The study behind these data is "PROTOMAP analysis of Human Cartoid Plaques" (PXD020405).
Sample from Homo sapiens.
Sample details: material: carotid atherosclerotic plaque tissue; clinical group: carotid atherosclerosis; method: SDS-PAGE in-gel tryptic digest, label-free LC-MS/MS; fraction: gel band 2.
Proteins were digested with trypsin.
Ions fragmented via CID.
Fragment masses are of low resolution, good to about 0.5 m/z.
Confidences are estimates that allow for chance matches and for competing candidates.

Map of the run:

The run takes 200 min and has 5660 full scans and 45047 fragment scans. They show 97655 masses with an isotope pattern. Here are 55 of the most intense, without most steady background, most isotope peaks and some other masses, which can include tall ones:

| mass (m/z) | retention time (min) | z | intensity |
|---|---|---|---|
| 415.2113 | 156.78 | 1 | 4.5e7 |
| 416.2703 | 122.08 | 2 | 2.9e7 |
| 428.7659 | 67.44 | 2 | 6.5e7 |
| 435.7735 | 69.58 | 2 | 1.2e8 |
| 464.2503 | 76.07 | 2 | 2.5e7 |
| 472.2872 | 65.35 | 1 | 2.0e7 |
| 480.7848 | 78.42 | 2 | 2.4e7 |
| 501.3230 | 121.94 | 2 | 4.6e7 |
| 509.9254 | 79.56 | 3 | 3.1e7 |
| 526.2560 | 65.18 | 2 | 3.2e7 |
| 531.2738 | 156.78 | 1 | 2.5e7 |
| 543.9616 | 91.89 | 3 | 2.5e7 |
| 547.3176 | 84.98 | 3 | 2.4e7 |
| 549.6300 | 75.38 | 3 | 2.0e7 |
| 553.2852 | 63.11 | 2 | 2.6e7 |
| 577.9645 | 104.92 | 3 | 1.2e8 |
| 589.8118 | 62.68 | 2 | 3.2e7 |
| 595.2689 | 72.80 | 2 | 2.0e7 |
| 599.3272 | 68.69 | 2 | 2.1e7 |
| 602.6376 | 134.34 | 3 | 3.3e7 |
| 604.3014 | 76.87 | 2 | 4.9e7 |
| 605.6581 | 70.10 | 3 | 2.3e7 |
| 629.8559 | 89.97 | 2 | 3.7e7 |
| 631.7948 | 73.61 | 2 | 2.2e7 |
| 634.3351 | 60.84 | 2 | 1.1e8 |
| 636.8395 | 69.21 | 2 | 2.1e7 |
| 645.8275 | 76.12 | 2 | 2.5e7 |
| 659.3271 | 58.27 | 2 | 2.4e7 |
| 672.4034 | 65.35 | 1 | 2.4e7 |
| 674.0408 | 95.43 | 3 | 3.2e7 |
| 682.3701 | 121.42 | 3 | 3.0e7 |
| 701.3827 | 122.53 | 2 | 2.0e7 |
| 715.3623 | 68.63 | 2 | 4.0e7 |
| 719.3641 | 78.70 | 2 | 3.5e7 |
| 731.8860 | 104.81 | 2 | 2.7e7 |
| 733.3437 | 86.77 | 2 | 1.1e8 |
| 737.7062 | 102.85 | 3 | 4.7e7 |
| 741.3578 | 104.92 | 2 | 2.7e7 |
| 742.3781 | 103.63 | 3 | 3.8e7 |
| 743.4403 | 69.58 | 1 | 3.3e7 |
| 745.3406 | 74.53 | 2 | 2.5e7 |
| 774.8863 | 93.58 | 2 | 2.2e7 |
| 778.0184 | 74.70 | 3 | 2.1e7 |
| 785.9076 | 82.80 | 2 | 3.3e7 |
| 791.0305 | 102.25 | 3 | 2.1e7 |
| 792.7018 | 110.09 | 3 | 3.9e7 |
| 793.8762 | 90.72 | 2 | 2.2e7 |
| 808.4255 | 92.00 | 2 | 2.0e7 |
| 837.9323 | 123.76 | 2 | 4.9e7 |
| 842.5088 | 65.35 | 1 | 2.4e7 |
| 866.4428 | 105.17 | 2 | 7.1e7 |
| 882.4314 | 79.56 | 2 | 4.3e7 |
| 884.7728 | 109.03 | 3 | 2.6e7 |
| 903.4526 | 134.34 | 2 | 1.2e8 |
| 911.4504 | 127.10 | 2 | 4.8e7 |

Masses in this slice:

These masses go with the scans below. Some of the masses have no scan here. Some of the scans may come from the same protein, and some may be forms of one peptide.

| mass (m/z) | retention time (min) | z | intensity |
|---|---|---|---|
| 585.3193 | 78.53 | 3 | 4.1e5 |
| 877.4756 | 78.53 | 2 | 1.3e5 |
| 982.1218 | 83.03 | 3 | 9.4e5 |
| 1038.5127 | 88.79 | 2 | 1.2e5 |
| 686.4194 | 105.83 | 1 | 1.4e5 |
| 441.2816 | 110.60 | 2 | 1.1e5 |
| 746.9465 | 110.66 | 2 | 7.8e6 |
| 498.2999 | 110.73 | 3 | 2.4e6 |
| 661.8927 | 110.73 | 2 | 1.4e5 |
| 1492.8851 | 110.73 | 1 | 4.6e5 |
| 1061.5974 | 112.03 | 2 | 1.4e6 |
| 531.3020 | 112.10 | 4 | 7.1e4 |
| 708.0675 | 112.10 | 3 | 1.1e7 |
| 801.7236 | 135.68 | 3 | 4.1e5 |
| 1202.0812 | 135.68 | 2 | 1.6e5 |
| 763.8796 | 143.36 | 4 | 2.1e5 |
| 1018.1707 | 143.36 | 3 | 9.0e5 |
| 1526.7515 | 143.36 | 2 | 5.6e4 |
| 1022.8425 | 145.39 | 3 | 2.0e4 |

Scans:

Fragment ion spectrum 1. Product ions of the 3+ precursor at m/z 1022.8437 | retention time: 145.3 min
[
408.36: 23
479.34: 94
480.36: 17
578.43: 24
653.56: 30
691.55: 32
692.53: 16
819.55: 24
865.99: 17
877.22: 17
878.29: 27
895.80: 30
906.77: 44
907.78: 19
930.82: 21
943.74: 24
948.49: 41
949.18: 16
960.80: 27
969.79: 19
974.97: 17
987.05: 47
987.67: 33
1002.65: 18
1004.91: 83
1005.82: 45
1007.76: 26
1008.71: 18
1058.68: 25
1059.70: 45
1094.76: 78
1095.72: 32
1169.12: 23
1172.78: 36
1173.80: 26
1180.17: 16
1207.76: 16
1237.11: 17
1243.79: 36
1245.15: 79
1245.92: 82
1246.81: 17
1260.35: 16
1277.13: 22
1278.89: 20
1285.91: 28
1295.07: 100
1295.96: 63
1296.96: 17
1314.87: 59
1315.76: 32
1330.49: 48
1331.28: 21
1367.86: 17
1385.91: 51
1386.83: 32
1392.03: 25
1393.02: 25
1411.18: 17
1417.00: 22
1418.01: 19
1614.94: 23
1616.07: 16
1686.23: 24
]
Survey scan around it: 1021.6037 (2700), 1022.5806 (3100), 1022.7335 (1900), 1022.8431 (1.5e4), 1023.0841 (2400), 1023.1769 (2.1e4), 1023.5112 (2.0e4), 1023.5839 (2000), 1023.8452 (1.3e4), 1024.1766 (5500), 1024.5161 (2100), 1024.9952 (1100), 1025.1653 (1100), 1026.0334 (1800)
Peptide: TEDSGLQTQVIAAATQC(pam)ALSTSQLVAC(cam)TK - fair
Protein: Talin-1 (TLN1, Q9Y490), if the peptide is right
Ion assignments: 1295.07 = b25^2+ | 479.34 = y4 | 1004.91 = y19^2+ | 1245.15 = b24^2+ | 1094.76 = y10 | 1314.87 = b13 | 1385.91 = b14 | 1330.49 = b26^2+ | 987.05 = b19^2+ | 1059.70 = b10 | 906.77 = y8 | 1172.78 = b11 | 1243.79 = b12 | 1095.72 = y10 isotope | 1315.76 = b13 isotope | 691.55 = y6 | 1386.83 = b14 isotope | 1285.91 = b25-H2O^2+ | 1007.76 = y9 | 1173.80 = b11 isotope | 819.55 = y7 | 578.43 = y5 | 1614.94 = b16 | 408.36 = y3 | 930.82 = b18^2+ | 1278.89 = y12 | 907.78 = y8 isotope | 1008.71 = y9 isotope | 877.22 = y16^2+ | 1367.86 = b14-H2O | 480.36 = y4 isotope | 692.53 = y6 isotope | 1616.07 = b16 isotope | 1207.76 = y11

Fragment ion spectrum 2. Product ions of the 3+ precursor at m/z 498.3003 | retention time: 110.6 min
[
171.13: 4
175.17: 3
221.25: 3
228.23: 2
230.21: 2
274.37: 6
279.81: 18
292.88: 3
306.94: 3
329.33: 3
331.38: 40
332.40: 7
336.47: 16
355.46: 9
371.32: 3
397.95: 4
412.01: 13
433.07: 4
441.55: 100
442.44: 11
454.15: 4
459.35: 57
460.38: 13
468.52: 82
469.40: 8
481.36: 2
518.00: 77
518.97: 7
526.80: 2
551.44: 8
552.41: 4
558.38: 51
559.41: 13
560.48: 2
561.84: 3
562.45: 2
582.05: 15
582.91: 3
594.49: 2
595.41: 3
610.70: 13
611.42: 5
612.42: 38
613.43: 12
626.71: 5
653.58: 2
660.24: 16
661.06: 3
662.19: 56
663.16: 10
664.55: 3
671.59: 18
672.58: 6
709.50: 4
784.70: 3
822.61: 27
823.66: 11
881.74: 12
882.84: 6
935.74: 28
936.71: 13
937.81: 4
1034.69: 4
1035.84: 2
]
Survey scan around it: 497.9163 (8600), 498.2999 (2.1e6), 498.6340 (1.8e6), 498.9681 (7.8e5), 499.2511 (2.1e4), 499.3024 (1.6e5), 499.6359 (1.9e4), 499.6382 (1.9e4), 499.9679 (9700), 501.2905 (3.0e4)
Peptide: AVAEQIPLLVQGVR - firm
Protein: Talin-1 (TLN1, Q9Y490)
Ion assignments: 441.55 = y8^2+ | 468.52 = b9^2+ | 518.00 = b10^2+ | 459.35 = y4 | 662.19 = y12^2+ | 558.38 = y5 | 331.38 = y3 | 612.42 = b6 | 935.74 = b9 | 822.61 = b8 | 671.59 = y6 | 279.81 = y5^2+ | 336.47 = y6^2+ | 660.24 = b13^2+ | 582.05 = b11^2+ | 559.41 = y5 isotope | 412.01 = b8^2+ | 460.38 = y4 isotope | 610.70 = b12^2+ | 936.71 = b9 isotope | 613.43 = b6 isotope | 881.74 = y8 | 823.66 = b8 isotope | 355.46 = b7^2+ | 882.84 = y8 isotope | 274.37 = y2 | 672.58 = y6 isotope | 626.71 = y11^2+ | 1034.69 = b10 | 171.13 = b2 | 709.50 = b7 | 371.32 = b4 | 784.70 = y7 | 175.17 = y1 | 595.41 = b6-NH3 | 1035.84 = b10 isotope | 653.58 = y6-H2O | 594.49 = b6-H2O | 481.36 = b5-H2O

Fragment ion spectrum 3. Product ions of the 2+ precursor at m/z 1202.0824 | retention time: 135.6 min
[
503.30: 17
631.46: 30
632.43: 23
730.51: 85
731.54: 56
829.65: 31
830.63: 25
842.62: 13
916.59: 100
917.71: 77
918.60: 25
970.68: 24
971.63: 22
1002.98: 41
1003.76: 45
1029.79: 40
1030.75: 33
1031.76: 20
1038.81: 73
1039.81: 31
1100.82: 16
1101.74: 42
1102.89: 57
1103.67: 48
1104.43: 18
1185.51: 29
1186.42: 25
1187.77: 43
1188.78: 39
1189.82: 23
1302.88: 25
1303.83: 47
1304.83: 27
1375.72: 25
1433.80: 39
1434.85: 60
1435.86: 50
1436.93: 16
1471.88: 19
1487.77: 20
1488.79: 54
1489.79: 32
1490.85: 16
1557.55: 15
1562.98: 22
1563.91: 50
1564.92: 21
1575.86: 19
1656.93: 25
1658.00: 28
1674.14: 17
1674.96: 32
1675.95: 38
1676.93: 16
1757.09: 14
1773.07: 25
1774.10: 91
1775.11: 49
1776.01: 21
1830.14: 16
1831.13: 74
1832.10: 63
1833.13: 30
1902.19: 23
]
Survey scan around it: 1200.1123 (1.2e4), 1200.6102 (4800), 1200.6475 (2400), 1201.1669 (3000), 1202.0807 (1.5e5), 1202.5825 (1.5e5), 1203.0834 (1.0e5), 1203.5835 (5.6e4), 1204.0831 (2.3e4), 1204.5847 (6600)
Peptide: AQE(me)AC(cam)GPLEMDSALSVVQNLEK - fair; else AQEAC(cam)GPLE(me)MDSALSVVQNLEK - speculative
The doubt is over which residue is modified.
Protein: Talin-1 (TLN1, Q9Y490)
Ion assignments for the leading candidate: 916.59 = y8 | 730.51 = y6 | 1102.89 = y20^2+ | 1187.77 = y11 | 1101.74 = b10 | 1029.79 = y9 | 1188.78 = y11 isotope | 1433.80 = y13 | 1675.95 = y15 | 829.65 = y7 | 631.46 = y5 | 1658.00 = y15-H2O | 1302.88 = y12 | 1773.07 = y16 | 970.68 = b9 | 1562.98 = y14 | 1487.77 = b14 | 503.30 = y4 | 1676.93 = y15 isotope | 1830.14 = y17 | 1100.82 = y10

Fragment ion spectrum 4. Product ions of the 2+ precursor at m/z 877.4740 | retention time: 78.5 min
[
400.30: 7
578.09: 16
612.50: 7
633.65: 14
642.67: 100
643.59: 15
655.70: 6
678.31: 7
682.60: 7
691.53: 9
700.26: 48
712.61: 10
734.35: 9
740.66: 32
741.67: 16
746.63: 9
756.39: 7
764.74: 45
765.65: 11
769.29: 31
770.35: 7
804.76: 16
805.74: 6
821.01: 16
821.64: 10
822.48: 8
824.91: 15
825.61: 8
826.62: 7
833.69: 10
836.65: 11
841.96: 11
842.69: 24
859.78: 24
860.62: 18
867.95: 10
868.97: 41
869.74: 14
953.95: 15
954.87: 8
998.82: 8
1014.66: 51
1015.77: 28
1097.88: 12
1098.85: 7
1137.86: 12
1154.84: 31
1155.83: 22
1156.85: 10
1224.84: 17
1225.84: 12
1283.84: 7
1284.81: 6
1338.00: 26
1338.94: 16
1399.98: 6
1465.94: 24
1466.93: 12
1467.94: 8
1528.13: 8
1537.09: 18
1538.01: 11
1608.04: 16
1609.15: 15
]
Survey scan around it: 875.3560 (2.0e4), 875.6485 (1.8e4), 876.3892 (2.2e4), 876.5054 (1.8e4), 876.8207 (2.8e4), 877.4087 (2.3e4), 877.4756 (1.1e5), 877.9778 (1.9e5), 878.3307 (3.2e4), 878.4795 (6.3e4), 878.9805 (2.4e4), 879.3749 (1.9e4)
Peptide: LLEDEGGSGRPLLQAAK - firm
Protein: Talin-1 (TLN1, Q9Y490)
Ion assignments: 642.67 = y13^2+ | 1014.66 = b10 | 700.26 = y14^2+ | 764.74 = y15^2+ | 868.97 = p-H2O^2+ | 740.66 = y7 | 1154.84 = y12 | 769.29 = b15^2+ | 1015.77 = b10 isotope | 1338.00 = b13 | 1465.94 = b14 | 1155.83 = y12 isotope | 1537.09 = b15 | 1224.84 = b12 | 741.67 = y7 isotope | 1338.94 = b13 isotope | 821.01 = y16^2+ | 804.76 = b16^2+ | 578.09 = y12^2+ | 1608.04 = b16 | 643.59 = y6 | 1609.15 = b16 isotope | 633.65 = y13-H2O^2+ | 1225.84 = b12 isotope | 1137.86 = y12-NH3 | 1097.88 = y11 | 1466.93 = b14 isotope | 1538.01 = b15 isotope | 1283.84 = y13 | 1098.85 = y11 isotope | 400.30 = y4-NH3 | 1284.81 = y13 isotope

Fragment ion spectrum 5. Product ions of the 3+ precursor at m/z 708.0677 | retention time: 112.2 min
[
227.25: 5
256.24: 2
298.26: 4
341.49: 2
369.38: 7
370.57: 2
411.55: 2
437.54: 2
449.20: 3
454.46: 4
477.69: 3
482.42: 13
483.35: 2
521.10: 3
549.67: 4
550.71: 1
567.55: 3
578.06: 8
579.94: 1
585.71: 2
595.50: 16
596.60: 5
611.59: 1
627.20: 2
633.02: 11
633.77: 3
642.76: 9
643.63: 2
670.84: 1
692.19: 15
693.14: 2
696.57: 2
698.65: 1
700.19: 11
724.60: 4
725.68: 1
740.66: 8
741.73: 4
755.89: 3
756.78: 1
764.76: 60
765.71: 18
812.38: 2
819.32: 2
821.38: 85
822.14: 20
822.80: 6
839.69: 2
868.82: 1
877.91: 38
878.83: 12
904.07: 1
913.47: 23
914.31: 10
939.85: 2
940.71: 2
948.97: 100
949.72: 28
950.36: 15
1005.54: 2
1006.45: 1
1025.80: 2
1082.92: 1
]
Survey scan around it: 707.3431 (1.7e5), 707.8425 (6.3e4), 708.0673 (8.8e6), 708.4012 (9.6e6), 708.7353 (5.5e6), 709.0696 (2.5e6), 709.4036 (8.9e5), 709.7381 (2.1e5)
Compared with scan 4, this peptide measures about 368.25 Da heavier. Shared peaks include that scan's y12^2+, y13^2+, y14^2+, y15^2+ and y16^2+.
Peptide: LLAALLEDEGGSGRPLLQAAK - firm
Protein: Talin-1 (TLN1, Q9Y490)
Ion assignments: 948.97 = y19^2+ | 821.38 = y16^2+ | 764.76 = y15^2+ | 877.91 = y17^2+ | 913.47 = y18^2+ | 595.50 = b6 | 692.19 = b14^2+ | 482.42 = b5 | 633.02 = y19^3+ | 700.19 = y14^2+ | 642.76 = y13^2+ | 578.06 = y12^2+ | 369.38 = b4 | 596.60 = b6 isotope | 227.25 = b2 | 549.67 = y11^2+ | 454.46 = a5 | 298.26 = b3 | 724.60 = b7 | 521.10 = y10^2+ | 567.55 = a6 | 370.57 = b4 isotope | 483.35 = b5 isotope | 725.68 = b7 isotope

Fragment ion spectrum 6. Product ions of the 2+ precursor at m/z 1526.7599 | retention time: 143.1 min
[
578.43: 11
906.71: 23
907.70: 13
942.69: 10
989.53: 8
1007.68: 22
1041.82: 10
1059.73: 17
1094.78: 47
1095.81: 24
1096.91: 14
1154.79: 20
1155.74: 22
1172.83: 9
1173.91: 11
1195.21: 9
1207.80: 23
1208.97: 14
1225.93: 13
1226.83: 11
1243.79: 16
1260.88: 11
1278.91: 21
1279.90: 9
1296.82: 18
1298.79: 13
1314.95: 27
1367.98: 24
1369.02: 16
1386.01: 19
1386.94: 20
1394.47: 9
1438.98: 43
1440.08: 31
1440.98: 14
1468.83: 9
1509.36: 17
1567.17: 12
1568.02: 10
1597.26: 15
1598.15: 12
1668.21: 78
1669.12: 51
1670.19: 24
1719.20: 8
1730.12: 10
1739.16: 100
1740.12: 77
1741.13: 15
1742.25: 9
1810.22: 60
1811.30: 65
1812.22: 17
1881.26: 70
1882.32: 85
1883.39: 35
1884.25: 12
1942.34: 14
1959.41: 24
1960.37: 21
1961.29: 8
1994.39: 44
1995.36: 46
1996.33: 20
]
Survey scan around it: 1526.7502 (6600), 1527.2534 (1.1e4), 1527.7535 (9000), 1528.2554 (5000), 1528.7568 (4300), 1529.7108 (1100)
Peptide: TEDSGLQTQVIAAATQC(cam)ALSTSQLVAC(cam)TK - good
Protein: Talin-1 (TLN1, Q9Y490)
Ion assignments: 1739.16 = y16 | 1882.32 = y18 isotope | 1668.21 = y15 | 1740.12 = y16 isotope | 1881.26 = y18 | 1811.30 = y17 isotope | 1810.22 = y17 | 1669.12 = y15 isotope | 1094.78 = y10 | 1995.36 = y19 isotope | 1994.39 = y19 | 1438.98 = y13 | 1440.08 = y13 isotope | 1314.95 = b13 | 1095.81 = y10 isotope | 1959.41 = b19 | 1367.98 = b14-H2O | 906.71 = y8 | 1207.80 = y11 | 1155.74 = b11-NH3 | 1007.68 = y9 | 1278.91 = y12 | 1960.37 = b19 isotope | 1154.79 = b11-H2O | 1386.94 = b14 isotope | 1386.01 = b14 | 1296.82 = b13-H2O | 1059.73 = b10 | 1243.79 = b12 | 1369.02 = b14-H2O isotope | 1942.34 = b19-NH3 | 1208.97 = y11 isotope | 907.70 = y8 isotope | 1225.93 = b12-H2O or y23^2+ | 1567.17 = y14 | 578.43 = y5 | 1260.88 = y12-H2O | 1568.02 = y14 isotope | 1041.82 = b10-H2O | 942.69 = b9-H2O | 1172.83 = b11 | 1279.90 = y12 isotope

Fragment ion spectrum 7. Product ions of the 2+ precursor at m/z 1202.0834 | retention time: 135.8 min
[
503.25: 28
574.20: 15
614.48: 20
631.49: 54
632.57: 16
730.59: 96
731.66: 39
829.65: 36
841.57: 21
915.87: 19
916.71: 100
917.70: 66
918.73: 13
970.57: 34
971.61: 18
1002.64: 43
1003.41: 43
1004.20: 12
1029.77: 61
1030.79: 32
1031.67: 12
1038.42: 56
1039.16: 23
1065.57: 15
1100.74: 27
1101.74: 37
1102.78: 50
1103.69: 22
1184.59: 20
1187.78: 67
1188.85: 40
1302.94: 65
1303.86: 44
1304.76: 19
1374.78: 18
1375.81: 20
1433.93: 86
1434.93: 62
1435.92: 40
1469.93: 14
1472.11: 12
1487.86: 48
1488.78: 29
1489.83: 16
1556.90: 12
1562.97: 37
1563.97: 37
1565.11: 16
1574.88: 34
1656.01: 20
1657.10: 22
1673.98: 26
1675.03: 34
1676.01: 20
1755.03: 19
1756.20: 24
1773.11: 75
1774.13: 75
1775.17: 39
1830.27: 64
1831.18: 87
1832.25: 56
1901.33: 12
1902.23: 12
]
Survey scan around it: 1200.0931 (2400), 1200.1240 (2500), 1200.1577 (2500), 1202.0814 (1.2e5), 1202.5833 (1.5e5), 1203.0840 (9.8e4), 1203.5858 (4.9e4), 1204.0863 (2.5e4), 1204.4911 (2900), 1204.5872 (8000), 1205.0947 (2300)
Peptide: AQEAC(pam)GPLEMDSALSVVQNLEK - good
Protein: Talin-1 (TLN1, Q9Y490)
Ion assignments: 916.71 = y8 | 730.59 = y6 | 1831.18 = y17 isotope | 1433.93 = y13 | 1774.13 = y16 isotope | 1773.11 = y16 | 1187.78 = y11 | 917.70 = y8 isotope | 1302.94 = y12 | 1830.27 = y17 | 1434.93 = y13 isotope | 1029.77 = y9 | 1038.42 = y19^2+ | 631.49 = y5 or b6 | 1102.78 = y20^2+ | 1487.86 = b14 | 1303.86 = y12 isotope | 1002.64 = y18^2+ | 1188.85 = y11 isotope | 731.66 = y6 isotope | 1101.74 = b10 | 1563.97 = y14 isotope | 1562.97 = y14 | 829.65 = y7 | 1574.88 = b15 | 970.57 = b9 | 1030.79 = y9 isotope | 1488.78 = b14 isotope | 1100.74 = y10 | 1673.98 = b16 | 841.57 = b8 | 614.48 = b6-NH3 or y5-NH3 | 1676.01 = y15 | 1656.01 = b16-H2O | 1375.81 = b13 isotope | 1755.03 = b17-H2O | 915.87 = y17^2+ | 971.61 = b9 isotope | 1374.78 = b13 | 1556.90 = b15-H2O

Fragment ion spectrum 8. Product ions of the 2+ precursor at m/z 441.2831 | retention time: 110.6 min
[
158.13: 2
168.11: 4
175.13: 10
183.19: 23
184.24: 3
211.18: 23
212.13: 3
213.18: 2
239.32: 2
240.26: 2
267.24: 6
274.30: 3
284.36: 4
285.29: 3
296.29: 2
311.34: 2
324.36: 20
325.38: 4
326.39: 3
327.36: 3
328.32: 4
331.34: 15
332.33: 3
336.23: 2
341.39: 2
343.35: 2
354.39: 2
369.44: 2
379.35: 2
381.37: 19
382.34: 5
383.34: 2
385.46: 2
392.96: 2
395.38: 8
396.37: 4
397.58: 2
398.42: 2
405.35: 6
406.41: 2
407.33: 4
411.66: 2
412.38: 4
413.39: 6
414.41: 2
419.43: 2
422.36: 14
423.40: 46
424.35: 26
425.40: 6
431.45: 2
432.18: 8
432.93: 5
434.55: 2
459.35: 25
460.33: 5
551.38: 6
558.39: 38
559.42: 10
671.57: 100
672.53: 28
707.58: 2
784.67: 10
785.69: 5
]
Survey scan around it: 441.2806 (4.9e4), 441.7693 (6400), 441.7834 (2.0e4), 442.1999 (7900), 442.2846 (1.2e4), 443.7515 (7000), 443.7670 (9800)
Relative to scan 2, the neutral mass is about 611.33 Da lighter. Shared peaks include scan 2's y1, y2, y3, y4, y5, y6 and y7. Moved by the same mass: scan 2's b8 to 211.18 (b2 here), b9 to 324.36 (b3 here), b10 to 423.40 (b4 here).
Peptide: PLLVQGVR - firm
Protein: Talin-1 (TLN1, Q9Y490)
Ion assignments: 671.57 = y6 | 423.40 = b4 | 558.39 = y5 | 672.53 = y6 isotope | 459.35 = y4 | 211.18 = b2 | 183.19 = a2 | 324.36 = b3 | 331.34 = y3 | 559.42 = y5 isotope | 784.67 = y7 | 175.13 = y1 | 395.38 = a4 | 432.18 = p-H2O^2+ | 405.35 = b4-H2O | 551.38 = b5 | 460.33 = y4 isotope | 785.69 = y7 isotope | 274.30 = y2 | 296.29 = a3 | 392.96 = y7^2+ | 406.41 = b4-H2O isotope | 707.58 = b7

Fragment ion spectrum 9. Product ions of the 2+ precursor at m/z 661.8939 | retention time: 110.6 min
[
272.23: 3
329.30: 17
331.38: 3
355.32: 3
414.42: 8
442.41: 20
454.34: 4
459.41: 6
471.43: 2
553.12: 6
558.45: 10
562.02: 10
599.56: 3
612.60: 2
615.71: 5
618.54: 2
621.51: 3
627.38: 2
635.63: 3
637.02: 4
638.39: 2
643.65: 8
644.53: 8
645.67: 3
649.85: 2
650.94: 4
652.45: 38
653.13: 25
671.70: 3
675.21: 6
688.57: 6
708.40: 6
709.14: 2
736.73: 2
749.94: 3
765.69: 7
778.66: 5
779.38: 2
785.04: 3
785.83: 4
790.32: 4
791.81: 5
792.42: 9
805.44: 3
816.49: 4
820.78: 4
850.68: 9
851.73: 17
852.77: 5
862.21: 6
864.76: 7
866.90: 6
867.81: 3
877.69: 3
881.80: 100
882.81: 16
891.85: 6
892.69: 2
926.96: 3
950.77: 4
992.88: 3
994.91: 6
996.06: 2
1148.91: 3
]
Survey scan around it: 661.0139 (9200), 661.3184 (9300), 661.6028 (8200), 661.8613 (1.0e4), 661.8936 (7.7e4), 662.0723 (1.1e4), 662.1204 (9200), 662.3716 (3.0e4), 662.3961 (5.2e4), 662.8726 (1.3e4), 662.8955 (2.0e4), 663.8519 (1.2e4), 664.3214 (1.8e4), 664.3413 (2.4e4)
Compared with scan 2, this peptide measures about 170.11 Da lighter. The two peak together, so the shorter may have broken off the longer in the ion source. The peaks in common include scan 2's y3, y4, y5, y6 and y8. Shifted by that mass: scan 2's b6 to 442.41 (b4 here), b8 to 652.45 (b6 here), b9 to 765.69 (b7 here).
Peptide: AEQIPLLVQGVR - firm
Protein: Talin-1 (TLN1, Q9Y490)
Ion assignments: 881.80 = y8 | 652.45 = b6 | 653.13 = p-H2O^2+ | 442.41 = b4 | 329.30 = b3 | 882.81 = y8 isotope | 558.45 = y5 | 562.02 = y10^2+ | 414.42 = a4 | 765.69 = b7 | 459.41 = y4 | 994.91 = y9 | 992.88 = b9 | 671.70 = y6 | 331.38 = y3 | 1148.91 = b11 | 635.63 = b6-NH3 | 996.06 = y9 isotope

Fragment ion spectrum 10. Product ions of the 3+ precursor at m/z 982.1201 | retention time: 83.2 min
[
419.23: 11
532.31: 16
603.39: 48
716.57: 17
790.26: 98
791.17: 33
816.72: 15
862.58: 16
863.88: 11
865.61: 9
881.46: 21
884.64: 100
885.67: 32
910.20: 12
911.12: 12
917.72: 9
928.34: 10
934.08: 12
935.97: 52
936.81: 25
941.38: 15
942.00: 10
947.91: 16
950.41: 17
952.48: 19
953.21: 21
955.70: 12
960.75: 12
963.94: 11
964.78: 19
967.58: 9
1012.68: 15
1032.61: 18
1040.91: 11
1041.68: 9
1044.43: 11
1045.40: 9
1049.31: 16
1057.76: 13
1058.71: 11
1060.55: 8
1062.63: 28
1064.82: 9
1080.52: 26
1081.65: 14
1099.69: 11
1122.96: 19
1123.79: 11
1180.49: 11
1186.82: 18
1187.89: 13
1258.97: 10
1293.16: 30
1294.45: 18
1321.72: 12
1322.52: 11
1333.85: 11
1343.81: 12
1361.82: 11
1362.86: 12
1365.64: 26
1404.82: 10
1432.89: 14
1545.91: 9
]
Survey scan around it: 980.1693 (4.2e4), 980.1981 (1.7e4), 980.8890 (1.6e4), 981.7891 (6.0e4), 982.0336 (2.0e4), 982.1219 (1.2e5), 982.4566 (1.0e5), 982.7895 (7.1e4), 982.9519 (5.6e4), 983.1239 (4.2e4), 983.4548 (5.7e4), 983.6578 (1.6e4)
Peptide: SGASGPENFQVGSM(ox)PPAQQQ(deam)ITSGQMHR - speculative; else SGASGPENFQVGSM(ox)PPAQQQITSGQ(deam)MHR - speculative; else SGASGPENFQVGSM(ox)PPAQQ(deam)QITSGQMHR - speculative; else SGASGPENFQVGSM(ox)PPAQ(deam)QQITSGQMHR - speculative
The doubt is over which residue is modified.
Protein: Talin-1 (TLN1, Q9Y490)
Ion assignments for the leading candidate: 790.26 = y14^2+ | 935.97 = y17^2+ | 1293.16 = y23^2+ | 1365.64 = b14 | 953.21 = y27^3+ | 1122.96 = y20^2+ | 862.58 = y23^3+ | 1321.72 = y24^2+ | 863.88 = y15^2+ | 1180.49 = y21^2+

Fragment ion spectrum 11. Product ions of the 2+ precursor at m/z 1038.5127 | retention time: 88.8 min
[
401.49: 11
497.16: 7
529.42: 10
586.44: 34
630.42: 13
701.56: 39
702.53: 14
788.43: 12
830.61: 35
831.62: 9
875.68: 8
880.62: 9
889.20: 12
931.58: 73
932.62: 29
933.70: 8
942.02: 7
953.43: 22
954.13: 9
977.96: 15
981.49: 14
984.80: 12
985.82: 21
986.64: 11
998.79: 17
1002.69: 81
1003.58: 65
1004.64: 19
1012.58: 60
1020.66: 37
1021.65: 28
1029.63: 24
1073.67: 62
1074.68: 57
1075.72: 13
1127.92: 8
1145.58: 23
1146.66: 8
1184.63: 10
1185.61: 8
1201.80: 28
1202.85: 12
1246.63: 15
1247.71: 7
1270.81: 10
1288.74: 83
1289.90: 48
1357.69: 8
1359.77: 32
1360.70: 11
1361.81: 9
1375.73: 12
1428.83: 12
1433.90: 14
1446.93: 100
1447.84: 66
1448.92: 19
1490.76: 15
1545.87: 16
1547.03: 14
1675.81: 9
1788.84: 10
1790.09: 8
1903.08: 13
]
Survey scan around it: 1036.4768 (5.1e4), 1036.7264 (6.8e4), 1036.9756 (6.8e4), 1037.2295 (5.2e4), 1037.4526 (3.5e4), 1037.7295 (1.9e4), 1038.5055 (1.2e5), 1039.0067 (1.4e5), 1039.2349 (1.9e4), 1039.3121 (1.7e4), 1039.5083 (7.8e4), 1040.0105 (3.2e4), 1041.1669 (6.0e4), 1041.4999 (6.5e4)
Peptide: AVEGC(pam)VSASQAATEDGQLLR - tentative
Protein: Talin-1 (TLN1, Q9Y490), if the peptide is right
Ion assignments: 1446.93 = y14 | 1288.74 = y12 | 1002.69 = y9 | 931.58 = y8 | 1447.84 = y14 isotope | 1073.67 = y10 | 1289.90 = y12 isotope | 701.56 = y6 | 830.61 = y7 | 586.44 = y5 | 1359.77 = y13 | 932.62 = y8 isotope | 1201.80 = y11 | 1029.63 = p-H2O^2+ | 1145.58 = b12 | 1545.87 = y15 | 1246.63 = b13 | 1490.76 = b15 | 1547.03 = y15 isotope | 702.53 = y6 isotope | 630.42 = b6 | 889.20 = y17^2+ | 1202.85 = y11 isotope | 1375.73 = b14 | 788.43 = b8 | 1428.83 = y14-H2O | 1360.70 = y13 isotope | 401.49 = y3 | 529.42 = y4 | 1184.63 = y11-NH3 | 1270.81 = y12-H2O | 1788.84 = b18 | 1675.81 = b17 | 831.62 = y7 isotope | 1357.69 = b14-H2O | 1146.66 = b12 isotope | 875.68 = b9 | 1185.61 = y11-NH3 isotope | 1247.71 = b13 isotope

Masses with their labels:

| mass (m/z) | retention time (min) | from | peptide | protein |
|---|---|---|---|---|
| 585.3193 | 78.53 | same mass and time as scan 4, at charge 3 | LLEDEGGSGRPLLQAAK | TLN1 |
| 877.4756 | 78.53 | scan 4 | LLEDEGGSGRPLLQAAK | TLN1 |
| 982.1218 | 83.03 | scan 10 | SGASGPENFQVGSM(ox)PPAQQQ(deam)ITSGQMHR (site uncertain) | TLN1 |
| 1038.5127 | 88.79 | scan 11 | AVEGC(pam)VSASQAATEDGQLLR (only a guess) | TLN1, if the peptide is right |
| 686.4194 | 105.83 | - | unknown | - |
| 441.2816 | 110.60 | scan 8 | PLLVQGVR | TLN1 |
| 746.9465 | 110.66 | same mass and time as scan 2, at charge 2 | AVAEQIPLLVQGVR | TLN1 |
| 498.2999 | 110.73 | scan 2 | AVAEQIPLLVQGVR | TLN1 |
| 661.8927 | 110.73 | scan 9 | AEQIPLLVQGVR | TLN1 |
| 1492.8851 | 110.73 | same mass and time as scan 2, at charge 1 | AVAEQIPLLVQGVR | TLN1 |
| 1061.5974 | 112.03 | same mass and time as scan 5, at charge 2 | LLAALLEDEGGSGRPLLQAAK | TLN1 |
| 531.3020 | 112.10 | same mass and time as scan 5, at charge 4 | LLAALLEDEGGSGRPLLQAAK | TLN1 |
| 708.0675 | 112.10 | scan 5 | LLAALLEDEGGSGRPLLQAAK | TLN1 |
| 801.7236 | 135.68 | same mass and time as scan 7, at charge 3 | AQEAC(pam)GPLEMDSALSVVQNLEK | TLN1 |
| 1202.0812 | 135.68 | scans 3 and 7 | AQEAC(pam)GPLEMDSALSVVQNLEK | TLN1 |
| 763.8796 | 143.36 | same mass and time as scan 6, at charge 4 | TEDSGLQTQVIAAATQC(cam)ALSTSQLVAC(cam)TK | TLN1 |
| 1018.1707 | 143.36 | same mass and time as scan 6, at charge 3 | TEDSGLQTQVIAAATQC(cam)ALSTSQLVAC(cam)TK | TLN1 |
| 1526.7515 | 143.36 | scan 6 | TEDSGLQTQVIAAATQC(cam)ALSTSQLVAC(cam)TK | TLN1 |
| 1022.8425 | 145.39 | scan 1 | TEDSGLQTQVIAAATQC(pam)ALSTSQLVAC(cam)TK (uncertain) | TLN1, if the peptide is right |

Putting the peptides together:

- Scans 2, 3, 4, 5, 6, 7, 8, 9 and 10: 8 peptides of Talin-1 (TLN1, Q9Y490). These scans cover residues 455-482, 593-613, 693-721, 958-971 and 1041-1062 of its 2541 residues. Scans 1 and 11 may belong here too.